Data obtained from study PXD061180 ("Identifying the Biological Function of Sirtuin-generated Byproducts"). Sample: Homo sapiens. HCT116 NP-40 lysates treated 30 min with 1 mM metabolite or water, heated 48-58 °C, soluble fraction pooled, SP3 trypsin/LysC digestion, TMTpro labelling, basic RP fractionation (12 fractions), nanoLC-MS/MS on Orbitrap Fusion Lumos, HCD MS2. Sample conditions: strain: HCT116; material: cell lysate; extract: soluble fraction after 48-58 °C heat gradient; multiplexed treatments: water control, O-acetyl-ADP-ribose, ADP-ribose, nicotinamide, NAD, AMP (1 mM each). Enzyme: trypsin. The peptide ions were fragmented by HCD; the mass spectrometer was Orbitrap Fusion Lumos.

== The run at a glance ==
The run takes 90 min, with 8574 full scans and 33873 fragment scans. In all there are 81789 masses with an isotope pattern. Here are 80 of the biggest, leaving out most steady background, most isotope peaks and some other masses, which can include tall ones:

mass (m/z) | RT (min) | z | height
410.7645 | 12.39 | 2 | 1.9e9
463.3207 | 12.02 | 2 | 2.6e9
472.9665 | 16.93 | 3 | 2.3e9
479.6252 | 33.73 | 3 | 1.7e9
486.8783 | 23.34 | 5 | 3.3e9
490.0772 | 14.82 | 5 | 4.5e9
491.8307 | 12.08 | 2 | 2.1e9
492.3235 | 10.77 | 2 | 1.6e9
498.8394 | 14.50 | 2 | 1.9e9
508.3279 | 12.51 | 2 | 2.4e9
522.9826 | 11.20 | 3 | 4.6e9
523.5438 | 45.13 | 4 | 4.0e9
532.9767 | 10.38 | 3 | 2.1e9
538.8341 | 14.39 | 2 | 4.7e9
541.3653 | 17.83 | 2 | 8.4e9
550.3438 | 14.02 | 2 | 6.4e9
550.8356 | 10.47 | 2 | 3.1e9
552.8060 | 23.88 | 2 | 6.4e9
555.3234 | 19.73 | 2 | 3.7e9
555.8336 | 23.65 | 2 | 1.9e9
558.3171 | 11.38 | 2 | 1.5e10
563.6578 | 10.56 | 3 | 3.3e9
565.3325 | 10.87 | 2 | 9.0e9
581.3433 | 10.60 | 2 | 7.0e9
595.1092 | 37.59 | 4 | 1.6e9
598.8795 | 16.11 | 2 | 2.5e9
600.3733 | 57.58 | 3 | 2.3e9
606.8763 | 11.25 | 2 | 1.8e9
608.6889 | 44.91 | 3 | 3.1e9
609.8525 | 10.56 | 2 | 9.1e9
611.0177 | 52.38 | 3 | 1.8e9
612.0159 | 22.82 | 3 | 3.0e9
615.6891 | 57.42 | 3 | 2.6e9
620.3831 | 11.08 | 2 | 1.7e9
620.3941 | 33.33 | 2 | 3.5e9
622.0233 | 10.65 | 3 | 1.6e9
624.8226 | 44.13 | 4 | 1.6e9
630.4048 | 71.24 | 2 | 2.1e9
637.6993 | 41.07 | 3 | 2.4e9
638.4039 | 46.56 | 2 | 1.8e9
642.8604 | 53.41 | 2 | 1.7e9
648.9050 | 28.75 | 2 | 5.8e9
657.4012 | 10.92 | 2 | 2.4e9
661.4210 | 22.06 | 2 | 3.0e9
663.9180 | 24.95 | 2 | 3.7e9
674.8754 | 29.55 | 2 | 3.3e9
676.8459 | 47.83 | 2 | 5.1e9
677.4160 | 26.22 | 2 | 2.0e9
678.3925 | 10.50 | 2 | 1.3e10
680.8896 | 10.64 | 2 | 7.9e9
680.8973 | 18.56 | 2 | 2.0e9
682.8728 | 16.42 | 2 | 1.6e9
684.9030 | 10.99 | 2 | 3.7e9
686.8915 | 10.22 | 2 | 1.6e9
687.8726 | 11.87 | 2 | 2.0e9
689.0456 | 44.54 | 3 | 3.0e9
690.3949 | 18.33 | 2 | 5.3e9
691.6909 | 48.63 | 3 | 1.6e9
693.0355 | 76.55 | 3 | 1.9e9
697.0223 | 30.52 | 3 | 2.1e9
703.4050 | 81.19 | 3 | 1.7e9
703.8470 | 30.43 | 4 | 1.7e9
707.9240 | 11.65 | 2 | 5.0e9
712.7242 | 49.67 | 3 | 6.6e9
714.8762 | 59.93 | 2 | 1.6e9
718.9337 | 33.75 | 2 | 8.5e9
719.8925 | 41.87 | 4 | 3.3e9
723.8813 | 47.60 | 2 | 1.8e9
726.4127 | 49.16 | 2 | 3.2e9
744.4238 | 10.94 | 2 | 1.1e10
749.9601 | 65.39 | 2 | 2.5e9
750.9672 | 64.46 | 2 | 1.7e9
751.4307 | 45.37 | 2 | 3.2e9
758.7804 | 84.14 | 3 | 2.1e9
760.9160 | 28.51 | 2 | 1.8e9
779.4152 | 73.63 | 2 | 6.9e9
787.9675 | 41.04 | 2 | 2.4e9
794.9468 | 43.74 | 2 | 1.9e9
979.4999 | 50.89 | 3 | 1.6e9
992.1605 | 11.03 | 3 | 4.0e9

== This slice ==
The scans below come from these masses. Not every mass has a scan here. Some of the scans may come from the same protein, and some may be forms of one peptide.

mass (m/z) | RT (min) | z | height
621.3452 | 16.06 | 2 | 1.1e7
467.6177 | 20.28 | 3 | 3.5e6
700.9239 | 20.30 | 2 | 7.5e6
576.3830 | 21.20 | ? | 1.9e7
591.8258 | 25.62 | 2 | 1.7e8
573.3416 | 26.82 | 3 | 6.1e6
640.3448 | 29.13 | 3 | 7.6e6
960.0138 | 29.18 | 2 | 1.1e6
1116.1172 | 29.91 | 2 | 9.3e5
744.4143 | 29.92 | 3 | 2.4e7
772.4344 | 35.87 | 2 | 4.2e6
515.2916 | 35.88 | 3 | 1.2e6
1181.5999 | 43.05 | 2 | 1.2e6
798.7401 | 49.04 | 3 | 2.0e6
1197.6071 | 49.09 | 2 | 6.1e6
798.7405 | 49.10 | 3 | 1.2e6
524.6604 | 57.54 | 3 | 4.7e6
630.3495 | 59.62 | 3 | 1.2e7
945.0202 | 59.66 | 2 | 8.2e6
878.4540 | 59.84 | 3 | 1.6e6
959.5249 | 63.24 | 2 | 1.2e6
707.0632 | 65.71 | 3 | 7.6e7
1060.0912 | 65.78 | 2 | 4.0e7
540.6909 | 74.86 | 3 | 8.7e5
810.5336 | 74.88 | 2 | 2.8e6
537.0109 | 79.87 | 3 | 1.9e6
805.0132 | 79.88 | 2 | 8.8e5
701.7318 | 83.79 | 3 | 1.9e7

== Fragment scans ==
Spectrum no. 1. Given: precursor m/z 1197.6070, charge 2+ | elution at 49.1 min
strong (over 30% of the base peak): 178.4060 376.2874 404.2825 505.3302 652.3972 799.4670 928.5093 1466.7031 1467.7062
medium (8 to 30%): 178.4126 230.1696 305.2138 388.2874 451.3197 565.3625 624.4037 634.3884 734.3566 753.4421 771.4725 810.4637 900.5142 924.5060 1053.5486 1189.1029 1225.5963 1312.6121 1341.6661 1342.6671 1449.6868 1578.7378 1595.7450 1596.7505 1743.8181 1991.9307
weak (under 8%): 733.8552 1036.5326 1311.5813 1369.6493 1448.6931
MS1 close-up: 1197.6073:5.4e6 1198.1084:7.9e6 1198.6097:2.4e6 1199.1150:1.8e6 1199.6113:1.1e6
Labelled peaks:
928.5093 → b5
1467.7062 → y12 iso1
404.2825 → b1
1466.7031 → y12
652.3972 → b3
799.4670 → b4
505.3302 → b2
376.2874 → a1
305.2138 → intact tag
451.3197 → y1
1053.5486 → y7
810.4637 → y5
1449.6868 → y12-17
565.3625 → y2
900.5142 → a5
924.5060 → y6
1189.1029 → prec-17^2+
1342.6671 → b10 iso1
624.4037 → a3
771.4725 → a4
1225.5963 → y9
1596.7505 → y13 iso1
753.4421 → y4
1341.6661 → b10
734.3566 → y12^2+ iso1
1595.7450 → y13
634.3884 → b3-18
1448.6931 → y12-18
733.8552 → y12^2+
1369.6493 → y11
What it could be: {"(tmtpro)-VTFFEPGSGDENGTSNK(tmtpro)": "99%"}
From: Double-stranded RNA-binding protein Staufen homolog 1 (STAU1, O95793)

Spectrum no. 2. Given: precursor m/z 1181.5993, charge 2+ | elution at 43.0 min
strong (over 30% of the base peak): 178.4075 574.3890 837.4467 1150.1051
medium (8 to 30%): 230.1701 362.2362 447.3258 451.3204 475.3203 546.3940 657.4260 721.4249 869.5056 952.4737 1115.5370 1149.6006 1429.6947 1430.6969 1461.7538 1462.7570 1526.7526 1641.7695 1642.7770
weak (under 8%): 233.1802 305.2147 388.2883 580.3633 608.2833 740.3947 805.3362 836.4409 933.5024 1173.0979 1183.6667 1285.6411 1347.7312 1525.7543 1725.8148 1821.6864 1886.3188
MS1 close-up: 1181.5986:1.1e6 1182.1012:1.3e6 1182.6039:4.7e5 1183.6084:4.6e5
Labelled peaks:
837.4467 → y4
574.3890 → b3
475.3203 → b2
1462.7570 → b12-64 iso1
721.4249 → b4
657.4260 → b4-64
1461.7538 → b12-64
451.3204 → y1
362.2362 → b1
1526.7526 → b12 iso1
869.5056 → b6-64
952.4737 → y5
1642.7770 → y12 iso1
546.3940 → a3
447.3258 → a2
1430.6969 → y10 iso1
1149.6006 → prec-64^2+
1641.7695 → y12
1115.5370 → y6
1429.6947 → y10
1525.7543 → b12
580.3633 → y2
305.2147 → intact tag
1183.6667 → b10-64
933.5024 → b6
740.3947 → y3
1285.6411 → y8
1173.0979 → prec-17^2+
What it could be: {"(tmtpro)-GIVM(ox)PDGSGIYDPC(cam)EK(tmtpro)": "99%"}
From: Interleukin enhancer-binding factor 3 (ILF3, Q12906)

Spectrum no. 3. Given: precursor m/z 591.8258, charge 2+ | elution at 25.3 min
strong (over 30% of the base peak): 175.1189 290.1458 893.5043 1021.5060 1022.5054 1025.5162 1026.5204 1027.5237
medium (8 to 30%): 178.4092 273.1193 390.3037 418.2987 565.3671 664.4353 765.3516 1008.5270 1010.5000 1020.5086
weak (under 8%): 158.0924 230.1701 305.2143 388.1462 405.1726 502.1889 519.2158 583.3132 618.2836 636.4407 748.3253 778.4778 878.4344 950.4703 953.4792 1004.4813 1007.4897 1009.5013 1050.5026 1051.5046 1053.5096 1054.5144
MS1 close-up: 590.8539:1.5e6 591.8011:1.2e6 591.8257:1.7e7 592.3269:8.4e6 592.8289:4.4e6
Labelled peaks:
290.1458 → y2
175.1189 → y1
893.5043 → b5
418.2987 → b1
565.3671 → b2
765.3516 → y6
664.4353 → b3
390.3037 → a1
1008.5270 → b6
273.1193 → y2-17
305.2143 → intact tag
158.0924 → y1-17
502.1889 → y4-17
778.4778 → b4
618.2836 → y5
583.3132 → prec-17^2+
405.1726 → y3
748.3253 → y6-17
519.2158 → y4
388.1462 → y3-17
636.4407 → a3
What it could be: {"(tmtpro)-IFVNDDR": "99%"}
From: Interleukin enhancer-binding factor 3 (ILF3, Q12906)

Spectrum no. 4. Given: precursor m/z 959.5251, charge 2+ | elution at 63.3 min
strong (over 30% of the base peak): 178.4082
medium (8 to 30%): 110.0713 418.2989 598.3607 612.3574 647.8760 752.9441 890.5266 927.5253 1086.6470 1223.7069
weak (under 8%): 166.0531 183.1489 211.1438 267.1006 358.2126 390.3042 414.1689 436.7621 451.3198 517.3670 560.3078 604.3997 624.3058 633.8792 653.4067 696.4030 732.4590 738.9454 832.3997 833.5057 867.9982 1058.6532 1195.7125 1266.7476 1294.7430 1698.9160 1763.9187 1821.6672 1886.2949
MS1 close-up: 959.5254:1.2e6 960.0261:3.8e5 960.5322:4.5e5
Labelled peaks:
612.3574 → b9^2+
647.8760 → b10^2+
1086.6470 → b8
1223.7069 → b9
752.9441 → b12^2+
890.5266 → b6
927.5253 → prec-64^2+
418.2989 → b1
110.0713 → imm(H)
624.3058 → y5
414.1689 → y3
517.3670 → b2
1058.6532 → a8
1294.7430 → b10
833.5057 → b5
1195.7125 → a9
267.1006 → y2
358.2126 → internal PIF
696.4030 → b11^2+
732.4590 → b4
560.3078 → y5-64
211.1438 → internal PI
1266.7476 → a10
183.1489 → internal PI-28
166.0531 → y1
604.3997 → b3
867.9982 → b14-18^2+
390.3042 → a1
832.3997 → y7
What it could be: {"(tmtpro)-LVSQTGPVHAPIFTM(ox)": "99%"}
From: Interleukin enhancer-binding factor 3 (ILF3, Q12906)

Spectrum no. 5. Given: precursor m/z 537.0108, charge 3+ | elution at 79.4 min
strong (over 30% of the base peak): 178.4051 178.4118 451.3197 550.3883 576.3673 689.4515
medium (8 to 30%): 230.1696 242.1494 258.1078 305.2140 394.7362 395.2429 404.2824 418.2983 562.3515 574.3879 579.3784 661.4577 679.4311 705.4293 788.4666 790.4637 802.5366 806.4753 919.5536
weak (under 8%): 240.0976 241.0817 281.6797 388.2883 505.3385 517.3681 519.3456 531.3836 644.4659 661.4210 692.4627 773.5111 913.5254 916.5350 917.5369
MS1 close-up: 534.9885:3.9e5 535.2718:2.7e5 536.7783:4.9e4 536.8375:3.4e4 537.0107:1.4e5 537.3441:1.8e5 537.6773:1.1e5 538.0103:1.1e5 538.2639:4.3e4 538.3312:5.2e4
Labelled peaks:
451.3197 → y1
689.4515 → b4
576.3673 → b3
550.3883 → y2
802.5366 → b5
679.4311 → y3
418.2983 → b1
661.4577 → a4
242.1494 → internal LQ
790.4637 → y4-17
395.2429 → y4-18^2+
305.2140 → intact tag
258.1078 → internal QE
240.0976 → internal QE-18
519.3456 → b2
661.4210 → y3-18
What it could be: {"(tmtpro)-LTGILQEVK(tmtpro)": "99%"}
From: Kinesin-like protein KIF1C (KIF1C, O43896)

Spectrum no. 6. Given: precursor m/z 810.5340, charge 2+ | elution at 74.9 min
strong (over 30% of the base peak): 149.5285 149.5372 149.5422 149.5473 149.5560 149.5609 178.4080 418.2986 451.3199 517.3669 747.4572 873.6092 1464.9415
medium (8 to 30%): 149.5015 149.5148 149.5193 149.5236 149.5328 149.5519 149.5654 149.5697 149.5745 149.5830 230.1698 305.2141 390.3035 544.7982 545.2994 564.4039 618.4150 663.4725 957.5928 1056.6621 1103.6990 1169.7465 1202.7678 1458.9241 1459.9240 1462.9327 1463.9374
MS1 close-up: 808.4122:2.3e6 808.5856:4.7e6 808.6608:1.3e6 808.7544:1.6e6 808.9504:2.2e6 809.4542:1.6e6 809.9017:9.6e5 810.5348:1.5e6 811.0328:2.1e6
Labelled peaks:
873.6092 → y5
747.4572 → b4
451.3199 → y1
418.2986 → b1
517.3669 → b2
564.4039 → y2
1056.6621 → b7
1103.6990 → y7
305.2141 → intact tag
663.4725 → y3
957.5928 → b6
618.4150 → b3
1202.7678 → y8
390.3035 → a1
1169.7465 → b8
What it could be: {"(tmtpro)-LVTEPLVLK(tmtpro)": "99%"}
From: Kinesin-like protein KIF1C (KIF1C, O43896)

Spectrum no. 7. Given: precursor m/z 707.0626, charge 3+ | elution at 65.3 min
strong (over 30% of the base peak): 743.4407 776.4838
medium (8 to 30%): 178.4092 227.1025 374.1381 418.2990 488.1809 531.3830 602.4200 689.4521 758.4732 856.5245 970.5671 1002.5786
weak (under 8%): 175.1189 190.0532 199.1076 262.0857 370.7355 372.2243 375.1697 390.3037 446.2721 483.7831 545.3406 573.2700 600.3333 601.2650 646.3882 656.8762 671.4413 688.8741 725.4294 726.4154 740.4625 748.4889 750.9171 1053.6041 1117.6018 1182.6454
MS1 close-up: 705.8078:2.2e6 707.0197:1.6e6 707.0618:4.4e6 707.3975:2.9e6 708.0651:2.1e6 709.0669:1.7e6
Labelled peaks:
743.4407 → y7
776.4838 → b5
602.4200 → b3
758.4732 → b5-18
689.4521 → b4
531.3830 → b2
418.2990 → b1
970.5671 → y9
374.1381 → internal PEM(ox)
227.1025 → internal PE
488.1809 → internal PEM(ox)N
1002.5786 → b7
856.5245 → y8
446.2721 → y4
671.4413 → b4-18
175.1189 → y1
1053.6041 → y10-64
199.1076 → internal PT
646.3882 → y6
748.4889 → a5
372.2243 → y7^2+
545.3406 → y5
390.3037 → a1
725.4294 → y7-18
262.0857 → internal M(ox)N
601.2650 → internal PEM(ox)NL
726.4154 → y7-17
1117.6018 → y10
1182.6454 → y11-64
375.1697 → internal M(ox)NL
What it could be: {"(tmtpro)-IIASSPEM(ox)NLPTVSALR": "99%"}
From: Pyrroline-5-carboxylate reductase 2 (PYCR2, Q96C36)

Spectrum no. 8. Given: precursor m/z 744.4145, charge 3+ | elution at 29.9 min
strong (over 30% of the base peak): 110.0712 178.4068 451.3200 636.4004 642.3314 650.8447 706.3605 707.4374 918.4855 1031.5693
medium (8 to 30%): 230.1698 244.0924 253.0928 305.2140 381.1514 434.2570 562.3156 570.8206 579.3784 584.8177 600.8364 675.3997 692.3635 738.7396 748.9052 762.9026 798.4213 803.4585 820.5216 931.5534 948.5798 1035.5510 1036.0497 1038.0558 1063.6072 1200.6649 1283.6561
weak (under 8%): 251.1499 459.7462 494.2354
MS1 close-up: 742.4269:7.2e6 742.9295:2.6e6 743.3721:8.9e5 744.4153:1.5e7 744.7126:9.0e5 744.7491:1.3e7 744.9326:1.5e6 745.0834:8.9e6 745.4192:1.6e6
Labelled peaks:
918.4855 → b5
707.4374 → y4
706.3605 → b9^2+
642.3314 → b8^2+
636.4004 → y3
1031.5693 → b6
451.3200 → y1
110.0712 → imm(H)
1063.6072 → y7
820.5216 → y5
584.8177 → b7^2+
762.9026 → b10^2+
562.3156 → b2
675.3997 → b3
948.5798 → y6
600.8364 → y8^2+
253.0928 → internal HD
434.2570 → b1
803.4585 → b4
579.3784 → y2
931.5534 → y6-17
798.4213 → b11^2+
738.7396 → prec-17^3+
244.0924 → internal QD
1200.6649 → y8
1283.6561 → b8
381.1514 → internal HDQ
305.2140 → intact tag
494.2354 → internal QDLH
251.1499 → internal LH
What it could be: {"(tmtpro)-EQLQDLHDQIAGQK(tmtpro)": "99%"}
From: Golgin subfamily A member 5 (GOLGA5, Q8TBA6)

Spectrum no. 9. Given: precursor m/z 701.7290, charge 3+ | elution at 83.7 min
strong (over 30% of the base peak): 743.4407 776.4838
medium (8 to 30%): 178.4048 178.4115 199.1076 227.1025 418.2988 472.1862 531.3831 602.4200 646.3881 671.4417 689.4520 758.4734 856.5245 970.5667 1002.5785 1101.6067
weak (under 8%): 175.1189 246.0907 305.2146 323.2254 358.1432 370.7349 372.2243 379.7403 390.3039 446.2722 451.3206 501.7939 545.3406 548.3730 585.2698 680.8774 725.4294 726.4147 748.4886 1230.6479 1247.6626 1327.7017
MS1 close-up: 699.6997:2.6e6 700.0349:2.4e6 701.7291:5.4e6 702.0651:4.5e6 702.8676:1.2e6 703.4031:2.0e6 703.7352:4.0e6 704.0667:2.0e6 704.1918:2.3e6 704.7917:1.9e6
Against scan 7, the neutral mass is about 16.00 Da lighter. Shared peaks include that scan's y1, y4, y5, y6, y7, y7^2+, y8 and y9. Moved by the same mass: that scan's y10 to 1101.6067.
Labelled peaks:
743.4407 → y7
776.4838 → b5
1002.5785 → b7
758.4734 → b5-18
227.1025 → internal PE
602.4200 → b3
418.2988 → b1
970.5667 → y9
531.3831 → b2
689.4520 → b4
1101.6067 → y10
856.5245 → y8
199.1076 → internal PT
472.1862 → internal PEMN
671.4417 → b4-18
646.3881 → y6
372.2243 → y7^2+
175.1189 → y1
246.0907 → internal MN
545.3406 → y5
446.2722 → y4
1247.6626 → b9
1230.6479 → y11
726.4147 → y7-17
748.4886 → a5
725.4294 → y7-18
390.3039 → a1
1327.7017 → y12
585.2698 → internal PEMNL
358.1432 → internal PEM
305.2146 → intact tag
What it could be: {"(tmtpro)-IIASSPEMNLPTVSALR": "99%"}
From: Pyrroline-5-carboxylate reductase 2 (PYCR2, Q96C36)

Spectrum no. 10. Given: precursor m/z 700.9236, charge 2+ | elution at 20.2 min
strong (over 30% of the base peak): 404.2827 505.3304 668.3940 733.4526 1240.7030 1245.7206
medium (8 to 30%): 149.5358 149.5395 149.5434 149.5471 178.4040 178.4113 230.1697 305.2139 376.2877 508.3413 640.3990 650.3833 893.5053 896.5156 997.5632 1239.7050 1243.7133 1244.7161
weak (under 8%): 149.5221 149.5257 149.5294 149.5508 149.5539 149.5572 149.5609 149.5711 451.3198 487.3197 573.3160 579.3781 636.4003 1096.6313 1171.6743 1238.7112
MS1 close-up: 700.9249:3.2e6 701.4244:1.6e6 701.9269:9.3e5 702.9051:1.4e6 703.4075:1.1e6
Labelled peaks:
733.4526 → y5
404.2827 → b1
668.3940 → b3
505.3304 → b2
997.5632 → y7
508.3413 → y2
896.5156 → y6
376.2877 → a1
640.3990 → a3
650.3833 → b3-18
305.2139 → intact tag
893.5053 → b6
636.4003 → y4
451.3198 → y1
487.3197 → b2-18
579.3781 → y3
What it could be: {"(tmtpro)-VTYPGAGK(tmtpro)": "99%"}
From: Nibrin (NBN, O60934)

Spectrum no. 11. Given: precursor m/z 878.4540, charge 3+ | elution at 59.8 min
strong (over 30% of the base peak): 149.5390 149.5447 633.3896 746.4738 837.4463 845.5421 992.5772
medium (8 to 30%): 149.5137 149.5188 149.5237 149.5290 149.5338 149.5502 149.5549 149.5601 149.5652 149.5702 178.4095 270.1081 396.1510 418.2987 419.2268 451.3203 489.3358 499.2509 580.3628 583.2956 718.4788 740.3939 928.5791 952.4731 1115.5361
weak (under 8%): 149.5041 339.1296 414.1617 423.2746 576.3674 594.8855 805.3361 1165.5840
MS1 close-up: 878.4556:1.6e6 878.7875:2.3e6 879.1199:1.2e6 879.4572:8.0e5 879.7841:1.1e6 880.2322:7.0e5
Compared with scan 2, the neutral mass is about 271.16 Da heavier. Shared peaks include scan 2's y1, y2, y3, y4, y5 and y6. Shifted by that mass: scan 2's b1 to 633.3896 (b4 here), b2 to 746.4738 (b5 here), b3 to 845.5421 (b6 here), b4 to 992.5772 (b7 here).
Labelled peaks:
837.4463 → y4
992.5772 → b7
746.4738 → b5
845.5421 → b6
633.3896 → b4
419.2268 → y4^2+
451.3203 → y1
580.3628 → y2
1115.5361 → y6
952.4731 → y5
928.5791 → b7-64
418.2987 → b1
740.3939 → y3
718.4788 → a5
270.1081 → internal PDG
489.3358 → b2
414.1617 → internal PDGSG
576.3674 → b3
What it could be: {"(tmtpro)-LASGIVM(ox)PDGSGIYDPC(cam)EK(tmtpro)": "99%"}
From: Interleukin enhancer-binding factor 3 (ILF3, Q12906)

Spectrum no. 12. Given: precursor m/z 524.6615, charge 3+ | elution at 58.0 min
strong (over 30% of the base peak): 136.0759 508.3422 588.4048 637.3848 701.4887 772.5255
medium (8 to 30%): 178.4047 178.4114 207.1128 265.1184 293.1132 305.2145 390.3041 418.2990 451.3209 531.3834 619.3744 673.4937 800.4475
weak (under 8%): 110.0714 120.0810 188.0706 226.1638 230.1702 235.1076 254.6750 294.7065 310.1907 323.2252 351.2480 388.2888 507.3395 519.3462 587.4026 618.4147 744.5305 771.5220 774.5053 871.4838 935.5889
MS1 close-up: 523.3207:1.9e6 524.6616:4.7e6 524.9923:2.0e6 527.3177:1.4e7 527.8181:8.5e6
Labelled peaks:
588.4048 → b3
508.3422 → y2
136.0759 → imm(Y)
772.5255 → b5
701.4887 → b4
637.3848 → y3
418.2990 → b1
207.1128 → internal AY-28
800.4475 → y4
531.3834 → b2
265.1184 → internal YE-28
451.3209 → y1
673.4937 → a4
619.3744 → y3-18
305.2145 → intact tag
293.1132 → internal YE
390.3041 → a1
235.1076 → internal AY
254.6750 → y2^2+
226.1638 → y1^2+
310.1907 → y3-18^2+
935.5889 → b6
871.4838 → y5
744.5305 → a5
What it could be: {"(tmtpro)-LIGIAYEGK(tmtpro)": "99%"}
From: 3'(2'),5'-bisphosphate nucleotidase 1 (BPNT1, O95861)

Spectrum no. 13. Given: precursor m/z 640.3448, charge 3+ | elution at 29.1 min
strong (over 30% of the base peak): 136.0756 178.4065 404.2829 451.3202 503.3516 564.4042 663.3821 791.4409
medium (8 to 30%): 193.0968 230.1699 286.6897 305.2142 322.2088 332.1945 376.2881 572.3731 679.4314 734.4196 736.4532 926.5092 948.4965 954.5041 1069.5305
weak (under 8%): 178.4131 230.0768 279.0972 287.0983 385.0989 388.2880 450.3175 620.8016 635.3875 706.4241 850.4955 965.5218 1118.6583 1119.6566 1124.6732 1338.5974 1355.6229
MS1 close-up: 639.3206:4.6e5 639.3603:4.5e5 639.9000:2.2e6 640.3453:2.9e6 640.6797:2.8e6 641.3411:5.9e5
Labelled peaks:
451.3202 → y1
791.4409 → b5
136.0756 → imm(Y)
564.4042 → y2
503.3516 → b2
404.2829 → b1
663.3821 → b3
734.4196 → b4
736.4532 → y4
1069.5305 → b7
679.4314 → y3
954.5041 → b6
305.2142 → intact tag
376.2881 → a1
948.4965 → y6-17
926.5092 → a6
850.4955 → y5
287.0983 → internal DNG
965.5218 → y6
1355.6229 → b10
1338.5974 → b10-17
635.3875 → a3
706.4241 → a4
230.0768 → internal DN
279.0972 → internal YD
What it could be: {"(tmtpro)-VVC(cam)AGYDNGDIK(tmtpro)": "99%"}
From: Dynein axonemal assembly factor 10 (DNAAF10, Q96MX6)

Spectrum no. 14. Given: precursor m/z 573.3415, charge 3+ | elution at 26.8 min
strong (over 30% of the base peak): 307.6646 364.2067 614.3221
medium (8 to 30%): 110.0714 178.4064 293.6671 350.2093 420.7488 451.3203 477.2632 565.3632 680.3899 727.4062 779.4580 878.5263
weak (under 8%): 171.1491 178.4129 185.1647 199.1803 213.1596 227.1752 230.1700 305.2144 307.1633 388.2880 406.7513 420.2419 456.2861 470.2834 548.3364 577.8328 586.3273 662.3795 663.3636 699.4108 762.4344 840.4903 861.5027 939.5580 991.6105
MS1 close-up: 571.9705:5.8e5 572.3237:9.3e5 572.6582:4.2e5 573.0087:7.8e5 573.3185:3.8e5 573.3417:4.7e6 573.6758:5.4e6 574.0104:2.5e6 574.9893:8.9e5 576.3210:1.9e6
Labelled peaks:
307.6646 → b3^2+
364.2067 → b4^2+
614.3221 → b3
680.3899 → y3
420.7488 → b5^2+
779.4580 → y4
565.3632 → y2
477.2632 → b2
878.5263 → y5
451.3203 → y1
110.0714 → imm(H)
727.4062 → b4
420.2419 → b1
470.2834 → b6^2+
305.2144 → intact tag
991.6105 → y6
586.3273 → a3
699.4108 → a4
840.4903 → b5
663.3636 → y3-17
185.1647 → internal IV-28
213.1596 → internal IV
227.1752 → internal II
762.4344 → y4-17
199.1803 → internal II-28
861.5027 → y5-17
939.5580 → b6
662.3795 → y3-18
548.3364 → y2-17
What it could be: {"(tmtpro)-N(deam)GHIIVVDNK(tmtpro)": "99%"}
From: Tripartite motif-containing protein 2 (TRIM2, Q9C040) (or a close relative)

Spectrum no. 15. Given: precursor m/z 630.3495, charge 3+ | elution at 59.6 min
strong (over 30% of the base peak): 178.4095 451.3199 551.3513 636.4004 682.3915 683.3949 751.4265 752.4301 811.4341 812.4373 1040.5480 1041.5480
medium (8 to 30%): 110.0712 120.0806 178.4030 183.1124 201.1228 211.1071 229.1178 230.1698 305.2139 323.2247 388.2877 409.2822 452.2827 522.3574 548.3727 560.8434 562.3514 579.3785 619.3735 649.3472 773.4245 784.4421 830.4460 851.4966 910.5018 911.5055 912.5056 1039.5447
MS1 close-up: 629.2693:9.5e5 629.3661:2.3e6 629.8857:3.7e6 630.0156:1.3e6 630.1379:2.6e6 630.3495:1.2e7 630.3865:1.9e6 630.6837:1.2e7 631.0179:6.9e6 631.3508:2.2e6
Labelled peaks:
451.3199 → y1
811.4341 → b4
551.3513 → b2
636.4004 → y3
751.4265 → y4
682.3915 → b3
452.2827 → b1
305.2139 → intact tag
910.5018 → b5
1039.5447 → b6
579.3785 → y2
562.3514 → y2-17
120.0806 → imm(F)
619.3735 → y3-17
What it could be: {"(tmtpro)-FVMEVEVDGQK(tmtpro)": "99%"}
From: Interleukin enhancer-binding factor 3 (ILF3, Q12906) (or a close relative)

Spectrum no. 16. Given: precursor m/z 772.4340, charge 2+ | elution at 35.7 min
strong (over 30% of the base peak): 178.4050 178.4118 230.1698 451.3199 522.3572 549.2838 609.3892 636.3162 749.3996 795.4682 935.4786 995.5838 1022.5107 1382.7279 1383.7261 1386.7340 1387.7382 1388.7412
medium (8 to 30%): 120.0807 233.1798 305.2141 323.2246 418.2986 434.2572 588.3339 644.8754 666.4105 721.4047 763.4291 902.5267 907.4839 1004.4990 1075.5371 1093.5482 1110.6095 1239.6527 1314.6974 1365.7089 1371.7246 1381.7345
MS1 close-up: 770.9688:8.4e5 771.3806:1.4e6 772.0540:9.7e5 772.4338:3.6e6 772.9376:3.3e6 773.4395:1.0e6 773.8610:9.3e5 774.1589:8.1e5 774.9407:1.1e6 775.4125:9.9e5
Labelled peaks:
609.3892 → y3
749.3996 → b4
451.3199 → y1
795.4682 → y4
549.2838 → b2
935.4786 → b5
995.5838 → y6
636.3162 → b3
522.3572 → y2
1022.5107 → b6
1093.5482 → b7
434.2572 → b1
721.4047 → a4
1110.6095 → y7
907.4839 → a5
305.2141 → intact tag
763.4291 → prec-18^2+
1075.5371 → b7-18
1004.4990 → b6-18
What it could be: {"(tmtpro)-EDSLWSAK(tmtpro)": "99%"}
From: Nibrin (NBN, O60934)

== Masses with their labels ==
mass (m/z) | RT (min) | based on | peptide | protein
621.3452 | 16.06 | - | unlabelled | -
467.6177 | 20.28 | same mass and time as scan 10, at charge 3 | (tmtpro)-VTYPGAGK(tmtpro) | NBN
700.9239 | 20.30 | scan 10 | (tmtpro)-VTYPGAGK(tmtpro) | NBN
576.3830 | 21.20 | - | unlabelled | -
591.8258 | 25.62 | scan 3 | (tmtpro)-IFVNDDR | ILF3
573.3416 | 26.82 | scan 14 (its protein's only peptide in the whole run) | (tmtpro)-N(deam)GHIIVVDNK(tmtpro) | TRIM2 (or a close relative) (rests on one peptide)
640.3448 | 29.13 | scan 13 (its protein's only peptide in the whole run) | (tmtpro)-VVC(cam)AGYDNGDIK(tmtpro) | DNAAF10 (rests on one peptide)
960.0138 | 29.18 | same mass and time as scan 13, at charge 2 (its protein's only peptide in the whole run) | (tmtpro)-VVC(cam)AGYDNGDIK(tmtpro) | DNAAF10 (rests on one peptide)
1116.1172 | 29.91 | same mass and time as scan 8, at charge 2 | (tmtpro)-EQLQDLHDQIAGQK(tmtpro) | GOLGA5
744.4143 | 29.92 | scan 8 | (tmtpro)-EQLQDLHDQIAGQK(tmtpro) | GOLGA5
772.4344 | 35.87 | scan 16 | (tmtpro)-EDSLWSAK(tmtpro) | NBN
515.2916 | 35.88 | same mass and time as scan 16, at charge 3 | (tmtpro)-EDSLWSAK(tmtpro) | NBN
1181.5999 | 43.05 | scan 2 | (tmtpro)-GIVM(ox)PDGSGIYDPC(cam)EK(tmtpro) | ILF3
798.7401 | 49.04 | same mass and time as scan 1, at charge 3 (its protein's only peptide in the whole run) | (tmtpro)-VTFFEPGSGDENGTSNK(tmtpro) | STAU1 (rests on one peptide)
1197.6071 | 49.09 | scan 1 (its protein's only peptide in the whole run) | (tmtpro)-VTFFEPGSGDENGTSNK(tmtpro) | STAU1 (rests on one peptide)
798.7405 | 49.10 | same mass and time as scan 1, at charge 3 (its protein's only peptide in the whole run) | (tmtpro)-VTFFEPGSGDENGTSNK(tmtpro) | STAU1 (rests on one peptide)
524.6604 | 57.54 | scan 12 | (tmtpro)-LIGIAYEGK(tmtpro) | BPNT1
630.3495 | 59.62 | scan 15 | (tmtpro)-FVMEVEVDGQK(tmtpro) | ILF3 (or a close relative)
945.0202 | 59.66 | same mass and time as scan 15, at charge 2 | (tmtpro)-FVMEVEVDGQK(tmtpro) | ILF3 (or a close relative)
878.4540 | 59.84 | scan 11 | (tmtpro)-LASGIVM(ox)PDGSGIYDPC(cam)EK(tmtpro) | ILF3
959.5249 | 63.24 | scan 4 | (tmtpro)-LVSQTGPVHAPIFTM(ox) | ILF3
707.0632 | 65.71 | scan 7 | (tmtpro)-IIASSPEM(ox)NLPTVSALR | PYCR2
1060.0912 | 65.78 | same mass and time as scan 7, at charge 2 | (tmtpro)-IIASSPEM(ox)NLPTVSALR | PYCR2
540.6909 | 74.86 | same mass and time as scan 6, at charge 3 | (tmtpro)-LVTEPLVLK(tmtpro) | KIF1C
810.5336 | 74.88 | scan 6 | (tmtpro)-LVTEPLVLK(tmtpro) | KIF1C
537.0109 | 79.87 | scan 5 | (tmtpro)-LTGILQEVK(tmtpro) | KIF1C
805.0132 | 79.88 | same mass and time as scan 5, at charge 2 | (tmtpro)-LTGILQEVK(tmtpro) | KIF1C
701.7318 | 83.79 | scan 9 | (tmtpro)-IIASSPEMNLPTVSALR | PYCR2

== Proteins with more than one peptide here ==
- Scans 2, 3, 4, 11 and 15: 5 peptides of Interleukin enhancer-binding factor 3 (ILF3, Q12906). These scans cover residues 6-12, 279-297, 420-434 and 555-565 of its 894 residues. 1 of the peptides could also come from a close relative.
- Scans 5 and 6: 2 peptides of Kinesin-like protein KIF1C (KIF1C, O43896). These scans cover residues 574-582 and 840-848 of its 1103 residues.
- Scans 10 and 16: 2 peptides of Nibrin (NBN, O60934). These scans cover residues 628-635 and 691-698 of its 754 residues.